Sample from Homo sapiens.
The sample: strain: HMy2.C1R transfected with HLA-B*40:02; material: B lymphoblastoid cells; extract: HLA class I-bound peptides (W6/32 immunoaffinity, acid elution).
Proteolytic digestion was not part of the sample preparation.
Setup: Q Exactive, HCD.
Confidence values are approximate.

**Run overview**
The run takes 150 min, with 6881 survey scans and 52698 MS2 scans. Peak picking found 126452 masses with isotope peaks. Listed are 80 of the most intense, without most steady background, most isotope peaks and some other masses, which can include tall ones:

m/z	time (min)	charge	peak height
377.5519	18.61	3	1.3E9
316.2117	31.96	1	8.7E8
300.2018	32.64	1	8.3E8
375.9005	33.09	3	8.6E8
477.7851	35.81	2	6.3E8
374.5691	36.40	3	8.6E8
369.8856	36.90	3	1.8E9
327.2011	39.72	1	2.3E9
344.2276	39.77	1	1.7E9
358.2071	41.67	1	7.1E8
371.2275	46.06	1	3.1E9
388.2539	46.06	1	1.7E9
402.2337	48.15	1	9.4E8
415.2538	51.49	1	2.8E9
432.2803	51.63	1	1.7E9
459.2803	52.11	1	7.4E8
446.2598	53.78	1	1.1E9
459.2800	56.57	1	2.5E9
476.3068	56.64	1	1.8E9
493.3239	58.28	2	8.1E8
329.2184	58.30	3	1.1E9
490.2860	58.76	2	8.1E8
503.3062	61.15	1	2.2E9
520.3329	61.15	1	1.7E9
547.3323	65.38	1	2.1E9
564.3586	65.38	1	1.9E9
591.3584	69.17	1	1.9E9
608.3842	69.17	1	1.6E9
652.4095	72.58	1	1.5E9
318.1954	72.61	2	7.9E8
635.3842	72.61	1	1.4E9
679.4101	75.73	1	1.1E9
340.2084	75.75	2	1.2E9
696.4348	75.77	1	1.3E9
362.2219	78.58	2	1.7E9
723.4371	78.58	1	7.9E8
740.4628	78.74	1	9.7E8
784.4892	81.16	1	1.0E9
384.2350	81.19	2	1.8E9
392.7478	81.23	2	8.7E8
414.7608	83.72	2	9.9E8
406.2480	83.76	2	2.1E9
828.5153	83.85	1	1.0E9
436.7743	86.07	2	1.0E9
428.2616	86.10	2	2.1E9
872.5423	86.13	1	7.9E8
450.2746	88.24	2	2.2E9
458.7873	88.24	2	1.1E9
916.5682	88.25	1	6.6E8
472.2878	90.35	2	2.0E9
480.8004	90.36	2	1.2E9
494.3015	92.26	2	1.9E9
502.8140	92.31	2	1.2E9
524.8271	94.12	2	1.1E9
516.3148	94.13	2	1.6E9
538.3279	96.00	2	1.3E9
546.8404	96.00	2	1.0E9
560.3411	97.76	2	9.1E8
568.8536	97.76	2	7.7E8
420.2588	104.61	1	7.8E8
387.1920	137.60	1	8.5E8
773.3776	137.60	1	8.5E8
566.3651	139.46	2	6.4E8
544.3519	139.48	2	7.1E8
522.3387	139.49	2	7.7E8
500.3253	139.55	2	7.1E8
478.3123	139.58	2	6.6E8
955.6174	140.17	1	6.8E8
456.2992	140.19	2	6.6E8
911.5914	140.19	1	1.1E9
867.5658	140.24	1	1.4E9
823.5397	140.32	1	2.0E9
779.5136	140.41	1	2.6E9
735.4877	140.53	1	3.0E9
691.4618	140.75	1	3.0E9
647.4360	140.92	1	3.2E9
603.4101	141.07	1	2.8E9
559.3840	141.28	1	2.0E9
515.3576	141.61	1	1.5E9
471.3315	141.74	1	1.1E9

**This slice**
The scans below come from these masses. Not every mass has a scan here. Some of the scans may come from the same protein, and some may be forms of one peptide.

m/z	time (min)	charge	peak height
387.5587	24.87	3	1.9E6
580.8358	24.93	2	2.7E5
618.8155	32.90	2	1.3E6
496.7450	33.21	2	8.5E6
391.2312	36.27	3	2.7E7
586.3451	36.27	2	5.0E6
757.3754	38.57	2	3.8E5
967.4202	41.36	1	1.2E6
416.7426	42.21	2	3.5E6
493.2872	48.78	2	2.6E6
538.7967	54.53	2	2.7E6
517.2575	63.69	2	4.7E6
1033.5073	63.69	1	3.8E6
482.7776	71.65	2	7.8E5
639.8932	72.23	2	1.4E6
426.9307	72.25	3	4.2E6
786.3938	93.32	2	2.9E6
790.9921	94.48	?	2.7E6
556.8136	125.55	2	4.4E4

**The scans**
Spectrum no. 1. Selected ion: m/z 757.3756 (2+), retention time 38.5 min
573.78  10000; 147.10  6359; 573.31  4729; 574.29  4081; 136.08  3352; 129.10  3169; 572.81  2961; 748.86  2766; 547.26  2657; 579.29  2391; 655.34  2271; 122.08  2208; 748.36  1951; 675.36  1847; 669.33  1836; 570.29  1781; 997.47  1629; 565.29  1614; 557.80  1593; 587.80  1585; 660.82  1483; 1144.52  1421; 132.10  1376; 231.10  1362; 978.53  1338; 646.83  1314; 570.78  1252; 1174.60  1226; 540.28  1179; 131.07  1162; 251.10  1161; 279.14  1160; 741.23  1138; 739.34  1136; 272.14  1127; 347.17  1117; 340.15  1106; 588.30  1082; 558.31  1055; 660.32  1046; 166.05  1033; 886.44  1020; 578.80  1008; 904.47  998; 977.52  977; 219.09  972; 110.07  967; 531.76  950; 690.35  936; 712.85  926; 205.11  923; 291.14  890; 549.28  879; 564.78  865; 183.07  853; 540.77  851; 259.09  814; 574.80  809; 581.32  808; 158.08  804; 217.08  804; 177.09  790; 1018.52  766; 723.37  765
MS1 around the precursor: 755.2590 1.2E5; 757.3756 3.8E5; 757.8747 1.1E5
Interpreted peaks:
136.08,Imm-Y
748.86,parent-NH3²⁺
547.26,b5
579.29,b11-NH3²⁺
748.36,parent-H2O²⁺
675.36,b6
669.33,b12²⁺
587.80,b11²⁺
660.82,b12-NH3²⁺
1174.60,b11
272.14,b2
340.15,y3
660.32,b12-H2O²⁺
578.80,b11-H2O²⁺
904.47,b8
712.85,b13²⁺
177.09,y2
1018.52,b9
Proposed sequence: RDFGAKTQNGVYSA
Reliability: 0.99

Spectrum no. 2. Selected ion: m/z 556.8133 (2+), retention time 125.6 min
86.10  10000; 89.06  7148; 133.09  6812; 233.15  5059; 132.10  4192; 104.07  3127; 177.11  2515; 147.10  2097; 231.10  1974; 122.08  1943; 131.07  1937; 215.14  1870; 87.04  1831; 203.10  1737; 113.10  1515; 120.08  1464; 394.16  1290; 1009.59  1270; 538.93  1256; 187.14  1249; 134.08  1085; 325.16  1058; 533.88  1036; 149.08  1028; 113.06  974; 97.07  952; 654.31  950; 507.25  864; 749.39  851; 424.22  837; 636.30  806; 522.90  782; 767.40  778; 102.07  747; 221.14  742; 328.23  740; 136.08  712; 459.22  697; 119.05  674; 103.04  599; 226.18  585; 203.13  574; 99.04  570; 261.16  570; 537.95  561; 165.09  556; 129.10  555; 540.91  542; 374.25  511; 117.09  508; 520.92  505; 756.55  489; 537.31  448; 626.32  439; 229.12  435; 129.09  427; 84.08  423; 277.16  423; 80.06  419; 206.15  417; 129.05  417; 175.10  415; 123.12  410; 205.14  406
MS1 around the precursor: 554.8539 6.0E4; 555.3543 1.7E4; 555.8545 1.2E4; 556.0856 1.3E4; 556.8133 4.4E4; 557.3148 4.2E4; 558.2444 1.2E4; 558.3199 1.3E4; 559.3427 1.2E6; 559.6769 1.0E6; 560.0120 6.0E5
Interpreted peaks:
86.10,Imm-L/I
233.15,y2
132.10,y1
231.10,b2
215.14,y2-H2O
203.10,a2
120.08,Imm-F
394.16,b3
654.31,b5
507.25,b4
749.39,b6-H2O
424.22,YLF internal
636.30,b5-H2O
767.40,b6
328.23,y3-H2O
136.08,Imm-Y
374.25,LFL internal
537.31,YLFL internal
626.32,a5
Proposed sequence: TEYLFLLTI
Reliability: 0.99

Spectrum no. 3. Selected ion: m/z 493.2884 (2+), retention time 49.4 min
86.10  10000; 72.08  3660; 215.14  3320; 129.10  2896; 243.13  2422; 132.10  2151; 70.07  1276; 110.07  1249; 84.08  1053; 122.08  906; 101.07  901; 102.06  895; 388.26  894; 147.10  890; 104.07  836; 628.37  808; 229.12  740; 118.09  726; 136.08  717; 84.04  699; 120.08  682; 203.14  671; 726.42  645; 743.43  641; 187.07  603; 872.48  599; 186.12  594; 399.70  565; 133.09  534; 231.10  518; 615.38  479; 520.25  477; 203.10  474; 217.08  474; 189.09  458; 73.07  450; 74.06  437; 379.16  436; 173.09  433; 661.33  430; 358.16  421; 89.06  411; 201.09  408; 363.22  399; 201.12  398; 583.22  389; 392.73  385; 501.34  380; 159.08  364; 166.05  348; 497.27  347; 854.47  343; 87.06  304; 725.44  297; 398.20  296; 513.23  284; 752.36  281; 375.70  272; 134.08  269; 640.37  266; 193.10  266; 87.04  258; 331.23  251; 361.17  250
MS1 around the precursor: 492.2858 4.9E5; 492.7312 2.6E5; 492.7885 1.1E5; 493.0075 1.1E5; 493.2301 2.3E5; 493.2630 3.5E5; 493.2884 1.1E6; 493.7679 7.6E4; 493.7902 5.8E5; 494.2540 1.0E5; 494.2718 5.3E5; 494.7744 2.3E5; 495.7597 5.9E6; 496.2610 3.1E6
Interpreted peaks:
86.10,Imm-L/I
215.14,a2
243.13,b2
132.10,y1
84.08,Imm-K-NH3
101.07,Imm-Q
102.06,Imm-E
388.26,y4
84.04,Imm-E-H2O
203.14,y2
726.42,y7-NH3
743.43,y7
872.48,y8
186.12,GK internal
615.38,y6
501.34,y5
854.47,b8
87.06,Imm-N
331.23,y3
Proposed sequence: IEQNLGKAL
Reliability: 0.99

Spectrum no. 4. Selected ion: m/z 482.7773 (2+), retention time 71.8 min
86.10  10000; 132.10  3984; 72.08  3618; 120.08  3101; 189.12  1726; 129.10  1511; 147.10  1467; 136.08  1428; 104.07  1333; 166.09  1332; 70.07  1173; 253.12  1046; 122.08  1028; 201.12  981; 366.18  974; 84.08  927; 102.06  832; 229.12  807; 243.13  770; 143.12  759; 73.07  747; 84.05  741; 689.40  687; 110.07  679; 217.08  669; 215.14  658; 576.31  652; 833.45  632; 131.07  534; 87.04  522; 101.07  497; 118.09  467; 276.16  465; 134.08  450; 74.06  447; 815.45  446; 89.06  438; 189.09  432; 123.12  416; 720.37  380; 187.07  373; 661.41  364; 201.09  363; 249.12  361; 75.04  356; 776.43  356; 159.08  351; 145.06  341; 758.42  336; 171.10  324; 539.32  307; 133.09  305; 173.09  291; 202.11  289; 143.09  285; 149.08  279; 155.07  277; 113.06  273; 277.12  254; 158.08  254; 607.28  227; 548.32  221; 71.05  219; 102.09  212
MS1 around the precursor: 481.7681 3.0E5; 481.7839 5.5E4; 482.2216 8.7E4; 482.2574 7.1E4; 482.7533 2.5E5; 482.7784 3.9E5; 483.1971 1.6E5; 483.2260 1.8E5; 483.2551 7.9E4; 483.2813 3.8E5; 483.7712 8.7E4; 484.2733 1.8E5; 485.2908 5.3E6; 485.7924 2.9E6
Interpreted peaks:
86.10,Imm-L/I
132.10,y1
72.08,Imm-V
189.12,y2
70.07,Imm-P
201.12,a2
366.18,b3
102.06,Imm-E
229.12,b2
84.05,Imm-E-H2O
689.40,b6
110.07,Imm-H
576.31,b5
833.45,b8
276.16,y3
815.45,b8-H2O
776.43,b7
145.06,SG internal
758.42,b7-H2O
Proposed sequence: VEHPLLSGL
Reliability: 0.99

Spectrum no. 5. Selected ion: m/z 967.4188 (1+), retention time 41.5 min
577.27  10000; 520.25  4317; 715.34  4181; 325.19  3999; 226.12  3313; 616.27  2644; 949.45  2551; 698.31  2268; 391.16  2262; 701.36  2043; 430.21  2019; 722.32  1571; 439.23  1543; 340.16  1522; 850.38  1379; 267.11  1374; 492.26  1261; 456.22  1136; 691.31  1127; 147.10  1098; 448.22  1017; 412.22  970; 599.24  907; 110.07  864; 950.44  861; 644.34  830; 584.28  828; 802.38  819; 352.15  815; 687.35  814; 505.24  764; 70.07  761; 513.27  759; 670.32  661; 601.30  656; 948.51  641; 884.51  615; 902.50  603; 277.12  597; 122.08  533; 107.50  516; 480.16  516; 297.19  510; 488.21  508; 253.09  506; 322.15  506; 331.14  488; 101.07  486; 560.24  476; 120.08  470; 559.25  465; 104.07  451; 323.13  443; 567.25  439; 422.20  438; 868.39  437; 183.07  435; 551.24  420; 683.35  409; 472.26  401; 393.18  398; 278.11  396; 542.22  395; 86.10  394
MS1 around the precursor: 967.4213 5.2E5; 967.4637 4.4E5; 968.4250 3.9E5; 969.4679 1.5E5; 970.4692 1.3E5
Interpreted peaks:
577.27,y5
715.34,b6
325.19,PQV internal
616.27,b5
698.31,b6-NH3
391.16,b3
439.23,NPQV internal
340.16,NPQ internal
691.31,y6
412.22,PQVS internal
599.24,b5-NH3
802.38,b7
352.15,y3
687.35,a6
70.07,Imm-P
513.27,y5-CH4SO
277.12,b2
488.21,b4
253.09,y2
101.07,Imm-Q
560.24,y5-NH3
120.08,Imm-F
559.25,y5-H2O
Proposed sequence: FENPQVSM[Oxidation]
Reliability: 0.99

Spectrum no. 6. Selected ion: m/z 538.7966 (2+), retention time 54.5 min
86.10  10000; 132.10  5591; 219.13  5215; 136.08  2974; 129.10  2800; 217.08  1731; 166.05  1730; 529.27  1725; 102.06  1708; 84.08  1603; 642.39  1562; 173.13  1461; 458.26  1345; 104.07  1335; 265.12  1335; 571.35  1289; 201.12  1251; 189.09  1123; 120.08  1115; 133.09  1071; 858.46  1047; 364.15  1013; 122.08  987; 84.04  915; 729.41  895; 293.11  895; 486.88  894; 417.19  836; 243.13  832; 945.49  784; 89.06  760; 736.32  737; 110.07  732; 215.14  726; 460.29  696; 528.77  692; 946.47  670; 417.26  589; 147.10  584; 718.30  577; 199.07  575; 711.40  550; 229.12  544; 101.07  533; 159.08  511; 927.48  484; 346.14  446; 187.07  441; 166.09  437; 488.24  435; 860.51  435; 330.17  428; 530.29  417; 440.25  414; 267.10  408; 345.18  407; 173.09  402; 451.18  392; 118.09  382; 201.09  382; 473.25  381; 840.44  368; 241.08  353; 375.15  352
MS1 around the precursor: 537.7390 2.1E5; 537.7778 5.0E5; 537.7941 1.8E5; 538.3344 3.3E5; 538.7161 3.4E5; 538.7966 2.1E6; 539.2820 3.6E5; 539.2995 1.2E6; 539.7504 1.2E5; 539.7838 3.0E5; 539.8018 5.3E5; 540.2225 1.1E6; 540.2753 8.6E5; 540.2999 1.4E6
Interpreted peaks:
86.10,Imm-L/I
132.10,y1
219.13,y2
217.08,b2
102.06,Imm-E
84.08,Imm-K-NH3
642.39,b6
458.26,b4
571.35,b5
201.12,y2-H2O
189.09,a2
858.46,b8
84.04,Imm-E-H2O
729.41,b7
417.19,y4-H2O
945.49,b9
199.07,b2-H2O
711.40,b7-H2O
159.08,AS internal
927.48,b9-H2O
488.24,y5-H2O
860.51,y8
330.17,y3-H2O
530.29,parent-NH3²⁺
440.25,b4-H2O
345.18,b3
473.25,b9²⁺
840.44,b8-H2O
375.15,ASES internal
Proposed sequence: SEKILASESI
Reliability: 0.99

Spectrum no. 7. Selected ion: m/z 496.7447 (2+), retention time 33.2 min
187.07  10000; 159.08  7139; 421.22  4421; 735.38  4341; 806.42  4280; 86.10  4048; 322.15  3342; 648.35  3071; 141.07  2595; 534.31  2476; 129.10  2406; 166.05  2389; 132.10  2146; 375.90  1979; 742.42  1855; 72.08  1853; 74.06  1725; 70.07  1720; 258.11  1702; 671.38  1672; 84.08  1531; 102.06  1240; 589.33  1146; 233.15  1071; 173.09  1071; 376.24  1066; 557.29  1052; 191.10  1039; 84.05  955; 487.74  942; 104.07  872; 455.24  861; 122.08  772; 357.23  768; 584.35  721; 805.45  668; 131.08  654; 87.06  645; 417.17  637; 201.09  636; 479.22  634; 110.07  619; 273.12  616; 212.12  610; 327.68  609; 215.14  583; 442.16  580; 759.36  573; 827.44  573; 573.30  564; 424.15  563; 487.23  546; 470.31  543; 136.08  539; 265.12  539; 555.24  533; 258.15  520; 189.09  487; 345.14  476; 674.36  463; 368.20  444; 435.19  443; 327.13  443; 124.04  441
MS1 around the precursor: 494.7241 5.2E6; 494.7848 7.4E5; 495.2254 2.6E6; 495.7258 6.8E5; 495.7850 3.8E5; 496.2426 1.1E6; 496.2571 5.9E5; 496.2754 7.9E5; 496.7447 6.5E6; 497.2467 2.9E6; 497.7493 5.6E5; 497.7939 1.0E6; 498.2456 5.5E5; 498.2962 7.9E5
Interpreted peaks:
187.07,b2
159.08,a2
421.22,y3
735.38,y6
806.42,y7
86.10,Imm-L/I
322.15,y2
648.35,y5
534.31,y4
166.05,y1
742.42,y7-CH4SO
72.08,Imm-V
258.11,b3
671.38,y6-CH4SO
102.06,Imm-E
173.09,EA-CO internal
84.05,Imm-E-H2O
487.74,parent-H2O²⁺
357.23,y3-CH4SO
584.35,y5-CH4SO
87.06,Imm-N
201.09,EA internal
273.12,ASN internal
442.16,b5-NH3
827.44,b8
470.31,y4-CH4SO
555.24,b6-NH3
258.15,y2-CH4SO
345.14,b4
368.20,y6²⁺
327.13,b4-H2O
Proposed sequence: GEASNLVRM[Oxidation]
Reliability: 0.99

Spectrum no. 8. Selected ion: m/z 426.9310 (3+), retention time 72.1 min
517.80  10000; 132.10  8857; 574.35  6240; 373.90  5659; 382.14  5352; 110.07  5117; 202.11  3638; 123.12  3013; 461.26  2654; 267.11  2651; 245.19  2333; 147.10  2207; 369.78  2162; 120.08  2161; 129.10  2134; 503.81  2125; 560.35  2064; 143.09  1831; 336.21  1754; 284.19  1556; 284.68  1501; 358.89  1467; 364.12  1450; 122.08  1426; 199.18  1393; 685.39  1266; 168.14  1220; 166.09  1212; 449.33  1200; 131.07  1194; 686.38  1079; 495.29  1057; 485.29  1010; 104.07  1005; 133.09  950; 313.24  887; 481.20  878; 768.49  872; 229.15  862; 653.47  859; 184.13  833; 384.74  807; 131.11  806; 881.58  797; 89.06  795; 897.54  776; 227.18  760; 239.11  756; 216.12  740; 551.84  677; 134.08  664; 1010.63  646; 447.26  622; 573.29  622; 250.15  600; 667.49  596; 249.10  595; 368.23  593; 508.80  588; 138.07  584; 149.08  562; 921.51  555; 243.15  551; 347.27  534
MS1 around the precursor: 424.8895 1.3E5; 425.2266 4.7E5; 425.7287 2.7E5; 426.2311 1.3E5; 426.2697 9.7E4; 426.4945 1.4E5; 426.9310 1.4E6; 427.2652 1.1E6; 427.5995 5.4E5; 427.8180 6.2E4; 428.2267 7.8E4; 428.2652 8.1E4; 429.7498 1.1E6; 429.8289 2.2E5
Interpreted peaks:
517.80,b9²⁺
132.10,y1
574.35,b10²⁺
382.14,b3
110.07,Imm-H
461.26,b8²⁺
267.11,b2
245.19,y2
364.12,b3-H2O
449.33,y8²⁺
481.20,b4
227.18,y2-H2O
239.11,a2
249.10,b2-H2O
508.80,b9-H2O²⁺
921.51,b8
Proposed sequence: HEDVKKALLLL
Reliability: 0.99

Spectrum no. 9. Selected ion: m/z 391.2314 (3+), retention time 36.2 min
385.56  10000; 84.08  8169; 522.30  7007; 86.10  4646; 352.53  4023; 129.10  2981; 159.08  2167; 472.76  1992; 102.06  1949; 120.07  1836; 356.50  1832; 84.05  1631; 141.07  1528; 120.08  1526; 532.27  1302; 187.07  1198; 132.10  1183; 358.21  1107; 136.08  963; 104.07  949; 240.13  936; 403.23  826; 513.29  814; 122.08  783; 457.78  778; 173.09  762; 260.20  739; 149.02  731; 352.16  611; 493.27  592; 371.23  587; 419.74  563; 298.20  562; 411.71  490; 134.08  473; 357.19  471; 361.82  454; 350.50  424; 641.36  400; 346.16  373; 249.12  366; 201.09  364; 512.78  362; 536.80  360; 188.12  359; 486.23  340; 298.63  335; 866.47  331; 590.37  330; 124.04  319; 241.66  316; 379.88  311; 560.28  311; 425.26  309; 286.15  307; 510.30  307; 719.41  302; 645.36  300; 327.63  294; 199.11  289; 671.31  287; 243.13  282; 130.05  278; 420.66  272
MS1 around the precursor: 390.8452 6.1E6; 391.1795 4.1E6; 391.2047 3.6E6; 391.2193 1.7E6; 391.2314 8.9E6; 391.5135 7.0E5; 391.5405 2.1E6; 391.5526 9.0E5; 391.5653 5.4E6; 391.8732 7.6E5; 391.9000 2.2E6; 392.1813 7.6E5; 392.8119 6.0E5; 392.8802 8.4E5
Interpreted peaks:
385.56,parent-NH3³⁺
84.08,Imm-K-NH3
522.30,y8²⁺
86.10,Imm-L/I
102.06,Imm-E
84.05,Imm-E-H2O
532.27,y4
240.13,b2-H2O
403.23,y3
513.29,y8-H2O²⁺
457.78,y7²⁺
510.30,b4-NH3
645.36,y5
199.11,b3-NH3²⁺
Proposed sequence: KERLLEERV
Reliability: 0.99

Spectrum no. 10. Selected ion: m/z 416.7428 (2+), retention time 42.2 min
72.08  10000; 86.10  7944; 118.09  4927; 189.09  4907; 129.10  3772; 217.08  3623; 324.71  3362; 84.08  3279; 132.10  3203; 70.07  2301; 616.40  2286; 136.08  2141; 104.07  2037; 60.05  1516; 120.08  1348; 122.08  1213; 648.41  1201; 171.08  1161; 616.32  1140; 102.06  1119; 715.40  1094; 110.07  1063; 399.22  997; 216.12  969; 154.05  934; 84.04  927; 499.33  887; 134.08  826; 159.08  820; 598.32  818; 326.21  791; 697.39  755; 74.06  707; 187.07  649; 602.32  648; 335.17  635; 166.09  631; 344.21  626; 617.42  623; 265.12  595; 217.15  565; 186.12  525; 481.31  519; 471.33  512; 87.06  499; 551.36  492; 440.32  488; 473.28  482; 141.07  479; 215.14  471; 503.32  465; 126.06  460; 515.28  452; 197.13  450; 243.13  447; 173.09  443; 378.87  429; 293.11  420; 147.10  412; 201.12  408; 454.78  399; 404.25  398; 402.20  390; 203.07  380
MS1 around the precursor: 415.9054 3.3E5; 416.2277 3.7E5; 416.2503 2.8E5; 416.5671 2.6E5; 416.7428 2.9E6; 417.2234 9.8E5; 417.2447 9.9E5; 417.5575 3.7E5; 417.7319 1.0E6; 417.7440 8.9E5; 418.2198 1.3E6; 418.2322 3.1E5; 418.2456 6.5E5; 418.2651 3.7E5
Interpreted peaks:
72.08,Imm-V
86.10,Imm-L/I
118.09,y1
189.09,a2
217.08,b2
84.08,Imm-K-NH3
616.40,y6
60.05,a1
102.06,Imm-E
715.40,b7
84.04,Imm-E-H2O
159.08,EG-CO internal
598.32,b6-H2O
697.39,b7-H2O
74.06,Imm-T
187.07,EG internal
217.15,y2
186.12,GK internal
215.14,LT internal
515.28,b5
197.13,LT-H2O internal
201.12,TV internal
402.20,b4
Proposed sequence: SEGKLTVV
Reliability: 0.99

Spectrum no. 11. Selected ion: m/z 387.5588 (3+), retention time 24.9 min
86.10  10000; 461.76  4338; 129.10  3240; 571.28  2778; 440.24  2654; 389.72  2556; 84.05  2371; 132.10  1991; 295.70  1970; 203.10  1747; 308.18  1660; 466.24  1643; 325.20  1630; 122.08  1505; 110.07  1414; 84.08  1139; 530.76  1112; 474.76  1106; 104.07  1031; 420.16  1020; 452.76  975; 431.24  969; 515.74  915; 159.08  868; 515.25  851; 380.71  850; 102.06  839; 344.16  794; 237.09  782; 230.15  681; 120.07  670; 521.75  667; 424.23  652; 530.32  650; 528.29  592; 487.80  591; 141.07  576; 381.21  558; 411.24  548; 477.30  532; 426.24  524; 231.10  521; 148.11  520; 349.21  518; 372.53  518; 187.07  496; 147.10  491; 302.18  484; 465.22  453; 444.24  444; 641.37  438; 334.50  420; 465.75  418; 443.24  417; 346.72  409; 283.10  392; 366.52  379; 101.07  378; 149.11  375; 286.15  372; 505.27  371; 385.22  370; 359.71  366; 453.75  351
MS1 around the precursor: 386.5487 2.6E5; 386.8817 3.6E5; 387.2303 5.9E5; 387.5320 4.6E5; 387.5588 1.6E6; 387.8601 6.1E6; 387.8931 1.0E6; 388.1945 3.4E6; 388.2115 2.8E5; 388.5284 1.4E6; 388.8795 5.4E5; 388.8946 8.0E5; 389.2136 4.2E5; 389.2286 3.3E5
Interpreted peaks:
86.10,Imm-L/I
571.28,b5
84.05,Imm-E-H2O
295.70,y5²⁺
84.08,Imm-K-NH3
159.08,a2
102.06,y1-H2O
230.15,y2-H2O
120.07,y1
487.80,y8²⁺
477.30,y4
349.21,y3
187.07,b2
286.15,b5²⁺
385.22,IRD internal
Proposed sequence: GEIRDLKTKT
Reliability: 0.99

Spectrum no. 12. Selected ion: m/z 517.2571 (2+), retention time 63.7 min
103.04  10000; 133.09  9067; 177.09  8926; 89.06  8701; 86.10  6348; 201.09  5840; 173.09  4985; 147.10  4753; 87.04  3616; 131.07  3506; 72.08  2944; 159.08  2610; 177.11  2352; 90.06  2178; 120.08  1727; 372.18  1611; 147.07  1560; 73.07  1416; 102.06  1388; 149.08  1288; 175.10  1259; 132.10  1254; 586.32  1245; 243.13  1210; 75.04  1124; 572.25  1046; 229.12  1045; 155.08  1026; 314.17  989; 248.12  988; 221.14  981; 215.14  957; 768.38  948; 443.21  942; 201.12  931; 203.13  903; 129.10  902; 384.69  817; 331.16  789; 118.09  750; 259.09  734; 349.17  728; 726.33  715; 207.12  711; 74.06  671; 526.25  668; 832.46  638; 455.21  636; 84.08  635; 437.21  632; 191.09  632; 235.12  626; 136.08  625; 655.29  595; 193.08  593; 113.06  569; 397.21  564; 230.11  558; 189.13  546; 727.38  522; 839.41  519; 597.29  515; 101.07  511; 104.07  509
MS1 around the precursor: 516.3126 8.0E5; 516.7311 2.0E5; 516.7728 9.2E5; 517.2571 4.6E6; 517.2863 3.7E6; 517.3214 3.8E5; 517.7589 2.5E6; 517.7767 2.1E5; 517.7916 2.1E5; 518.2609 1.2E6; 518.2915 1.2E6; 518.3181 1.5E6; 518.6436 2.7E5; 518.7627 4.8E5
Interpreted peaks:
177.09,y2
86.10,Imm-L/I
201.09,b2
173.09,a2
159.08,y2-H2O
90.06,y1
372.18,EIE internal
102.06,Imm-E
572.25,b5
314.17,b3
248.12,y3
768.38,b7-H2O
443.21,b4
331.16,y4-H2O
349.17,y4
74.06,Imm-T
230.11,y3-H2O
839.41,b8-H2O
Proposed sequence: AEIEELTASA
Reliability: 0.99

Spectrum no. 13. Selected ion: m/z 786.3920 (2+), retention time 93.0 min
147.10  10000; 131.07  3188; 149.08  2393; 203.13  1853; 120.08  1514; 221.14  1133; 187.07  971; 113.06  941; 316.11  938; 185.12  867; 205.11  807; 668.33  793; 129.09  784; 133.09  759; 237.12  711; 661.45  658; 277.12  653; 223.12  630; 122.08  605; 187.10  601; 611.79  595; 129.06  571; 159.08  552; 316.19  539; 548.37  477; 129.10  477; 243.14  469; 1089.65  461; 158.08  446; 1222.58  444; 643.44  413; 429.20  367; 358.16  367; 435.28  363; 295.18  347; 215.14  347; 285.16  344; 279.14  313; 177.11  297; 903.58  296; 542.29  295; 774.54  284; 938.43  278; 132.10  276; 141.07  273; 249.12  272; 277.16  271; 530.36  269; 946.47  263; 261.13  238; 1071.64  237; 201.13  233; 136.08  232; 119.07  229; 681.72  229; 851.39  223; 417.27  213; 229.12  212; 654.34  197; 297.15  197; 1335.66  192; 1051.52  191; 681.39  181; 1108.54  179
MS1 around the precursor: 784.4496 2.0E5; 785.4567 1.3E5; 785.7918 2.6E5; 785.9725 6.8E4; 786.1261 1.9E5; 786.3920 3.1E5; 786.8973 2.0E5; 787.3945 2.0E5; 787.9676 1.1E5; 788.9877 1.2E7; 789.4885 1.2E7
Interpreted peaks:
120.08,Imm-F
668.33,b12²⁺
237.12,y2
277.12,b2
611.79,b11²⁺
1222.58,b11
938.43,b8
249.12,a2
851.39,b7
1335.66,b12
1051.52,b9
1108.54,b10
Proposed sequence: FEIKM[Oxidation]DASLGNLFA
Reliability: 0.90

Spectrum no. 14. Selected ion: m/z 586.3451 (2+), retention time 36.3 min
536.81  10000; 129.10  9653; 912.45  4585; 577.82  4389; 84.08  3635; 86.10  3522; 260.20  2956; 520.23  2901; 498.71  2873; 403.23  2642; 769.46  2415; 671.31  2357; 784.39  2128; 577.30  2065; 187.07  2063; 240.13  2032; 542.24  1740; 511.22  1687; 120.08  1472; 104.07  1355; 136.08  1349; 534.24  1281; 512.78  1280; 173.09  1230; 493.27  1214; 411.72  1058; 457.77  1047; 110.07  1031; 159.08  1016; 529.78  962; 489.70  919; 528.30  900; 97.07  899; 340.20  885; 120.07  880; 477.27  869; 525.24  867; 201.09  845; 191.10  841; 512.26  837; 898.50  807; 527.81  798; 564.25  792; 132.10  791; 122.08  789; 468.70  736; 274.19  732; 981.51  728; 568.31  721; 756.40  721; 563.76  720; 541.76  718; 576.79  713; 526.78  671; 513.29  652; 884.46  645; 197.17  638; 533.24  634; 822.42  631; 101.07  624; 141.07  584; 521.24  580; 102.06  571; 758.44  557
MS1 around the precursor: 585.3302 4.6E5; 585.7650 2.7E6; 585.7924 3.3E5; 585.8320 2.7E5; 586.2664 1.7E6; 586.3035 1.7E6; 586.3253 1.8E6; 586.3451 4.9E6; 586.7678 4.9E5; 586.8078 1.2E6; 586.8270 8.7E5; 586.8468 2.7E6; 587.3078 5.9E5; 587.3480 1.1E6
Interpreted peaks:
84.08,Imm-K-NH3
86.10,Imm-L/I
403.23,y3
769.46,b6
240.13,b2-H2O
457.77,y7²⁺
898.50,b7
527.81,b8²⁺
274.19,y2
513.29,y8-H2O²⁺
102.06,Imm-E
758.44,y6
Proposed sequence: KERLLEERV
Reliability: 0.99

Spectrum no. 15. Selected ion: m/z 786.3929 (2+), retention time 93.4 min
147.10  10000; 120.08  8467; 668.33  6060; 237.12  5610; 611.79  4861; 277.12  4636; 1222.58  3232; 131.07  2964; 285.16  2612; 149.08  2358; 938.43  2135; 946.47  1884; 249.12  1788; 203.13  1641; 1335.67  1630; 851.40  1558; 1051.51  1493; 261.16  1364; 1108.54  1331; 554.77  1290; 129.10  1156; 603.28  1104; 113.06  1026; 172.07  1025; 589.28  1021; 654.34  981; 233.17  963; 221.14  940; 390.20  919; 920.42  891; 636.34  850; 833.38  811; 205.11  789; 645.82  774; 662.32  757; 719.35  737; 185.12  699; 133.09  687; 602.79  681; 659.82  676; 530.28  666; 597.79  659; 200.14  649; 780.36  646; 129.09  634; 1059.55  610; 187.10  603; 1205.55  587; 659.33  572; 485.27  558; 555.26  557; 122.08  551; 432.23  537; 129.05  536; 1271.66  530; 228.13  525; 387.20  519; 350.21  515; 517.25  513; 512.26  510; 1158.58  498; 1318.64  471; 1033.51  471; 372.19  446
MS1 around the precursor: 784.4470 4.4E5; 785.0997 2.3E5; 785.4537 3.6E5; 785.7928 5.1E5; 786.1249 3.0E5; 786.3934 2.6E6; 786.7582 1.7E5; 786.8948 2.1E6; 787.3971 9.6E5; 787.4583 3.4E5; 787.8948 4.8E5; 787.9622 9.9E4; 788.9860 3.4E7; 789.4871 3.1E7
The same precursor as scan 13 and at about the same time. Shared peaks include scan 13's b8, b9, b10, b11, b11²⁺, b12, b12²⁺ and y2.
Interpreted peaks:
120.08,Imm-F
668.33,b12²⁺
237.12,y2
611.79,b11²⁺
277.12,b2
1222.58,b11
285.16,LGN internal
938.43,b8
249.12,a2
1335.67,b12
851.40,b7
1051.51,b9
261.16,LF internal
1108.54,b10
554.77,b10²⁺
603.28,b11-NH3²⁺
172.07,GN internal
233.17,LF-CO internal
390.20,b3
920.42,b8-H2O
833.38,b7-H2O
602.79,b11-H2O²⁺
659.82,b12-NH3²⁺
200.14,NL-CO internal
780.36,b6
1205.55,b11-NH3
659.33,b12-H2O²⁺
432.23,GNLF internal
1271.66,b12-CH4SO
228.13,NL internal
350.21,y3
517.25,b9-H2O²⁺
1158.58,b11-CH4SO
1318.64,b12-NH3
1033.51,b9-H2O
372.19,b3-H2O
Proposed sequence: FEIKM[Oxidation]DASLGNLFA
Reliability: 0.99

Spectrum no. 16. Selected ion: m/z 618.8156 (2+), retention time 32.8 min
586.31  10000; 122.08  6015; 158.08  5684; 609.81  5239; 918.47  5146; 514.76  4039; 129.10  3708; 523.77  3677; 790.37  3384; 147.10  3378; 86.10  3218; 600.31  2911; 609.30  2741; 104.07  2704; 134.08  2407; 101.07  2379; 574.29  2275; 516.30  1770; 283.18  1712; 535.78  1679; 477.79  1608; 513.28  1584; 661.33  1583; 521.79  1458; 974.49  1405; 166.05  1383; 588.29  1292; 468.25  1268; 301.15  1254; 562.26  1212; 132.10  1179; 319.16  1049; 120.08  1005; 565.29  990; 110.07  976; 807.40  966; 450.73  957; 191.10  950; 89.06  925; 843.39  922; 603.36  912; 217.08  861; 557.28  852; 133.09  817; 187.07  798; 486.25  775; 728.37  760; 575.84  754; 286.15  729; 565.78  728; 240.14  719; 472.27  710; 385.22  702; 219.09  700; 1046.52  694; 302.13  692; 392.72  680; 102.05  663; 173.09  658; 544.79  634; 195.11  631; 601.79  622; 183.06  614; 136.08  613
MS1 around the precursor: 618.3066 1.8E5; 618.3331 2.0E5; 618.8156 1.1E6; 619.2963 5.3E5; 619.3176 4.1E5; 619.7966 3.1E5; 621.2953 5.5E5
Interpreted peaks:
609.81,parent-H2O²⁺
918.47,b7
514.76,b8-H2O²⁺
523.77,b8²⁺
790.37,b6
101.07,Imm-Q
574.29,b9²⁺
661.33,b5
301.15,y3-H2O
562.26,b4
319.16,y3
120.08,Imm-F
565.29,b9-H2O²⁺
450.73,b7-H2O²⁺
191.10,y2
286.15,b2
565.78,b9-NH3²⁺
1046.52,b8
302.13,y3-NH3
102.05,Imm-E
173.09,y2-H2O
Proposed sequence: REFEVEKQTA
Reliability: 0.99

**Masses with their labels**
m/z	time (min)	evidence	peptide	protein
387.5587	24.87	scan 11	GEIRDLKTKT	MPHOSPH8
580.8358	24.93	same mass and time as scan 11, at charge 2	GEIRDLKTKT	MPHOSPH8
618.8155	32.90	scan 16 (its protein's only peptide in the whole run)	REFEVEKQTA	CDC16 (rests on one peptide)
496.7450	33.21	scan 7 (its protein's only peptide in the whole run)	GEASNLVRM[Oxidation]	MAST2 (rests on one peptide)
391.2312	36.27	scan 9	KERLLEERV	ARMC8
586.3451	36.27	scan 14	KERLLEERV	ARMC8
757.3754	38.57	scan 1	RDFGAKTQNGVYSA	DDX5
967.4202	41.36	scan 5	FENPQVSM[Oxidation]	ARMC8
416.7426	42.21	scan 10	SEGKLTVV	GCN1
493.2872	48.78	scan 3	IEQNLGKAL	MAP1B
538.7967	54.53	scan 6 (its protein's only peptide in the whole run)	SEKILASESI	ECD (rests on one peptide)
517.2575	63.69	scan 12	AEIEELTASA	PRELID3B
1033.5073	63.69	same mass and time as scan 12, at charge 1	AEIEELTASA	PRELID3B
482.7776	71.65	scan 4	VEHPLLSGL	YARS1
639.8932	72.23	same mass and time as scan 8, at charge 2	HEDVKKALLLL	MCM7
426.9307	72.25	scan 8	HEDVKKALLLL	MCM7
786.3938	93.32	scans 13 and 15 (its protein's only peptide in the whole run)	FEIKM[Oxidation]DASLGNLFA	FAM3C (rests on one peptide)
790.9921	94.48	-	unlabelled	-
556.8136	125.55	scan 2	TEYLFLLTI	MICU2

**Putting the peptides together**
- Scans 5, 9 and 14: 2 peptides of Armadillo repeat-containing protein 8 (ARMC8, Q8IUR7). These scans cover residues 217-224 and 290-298 of its 673 residues.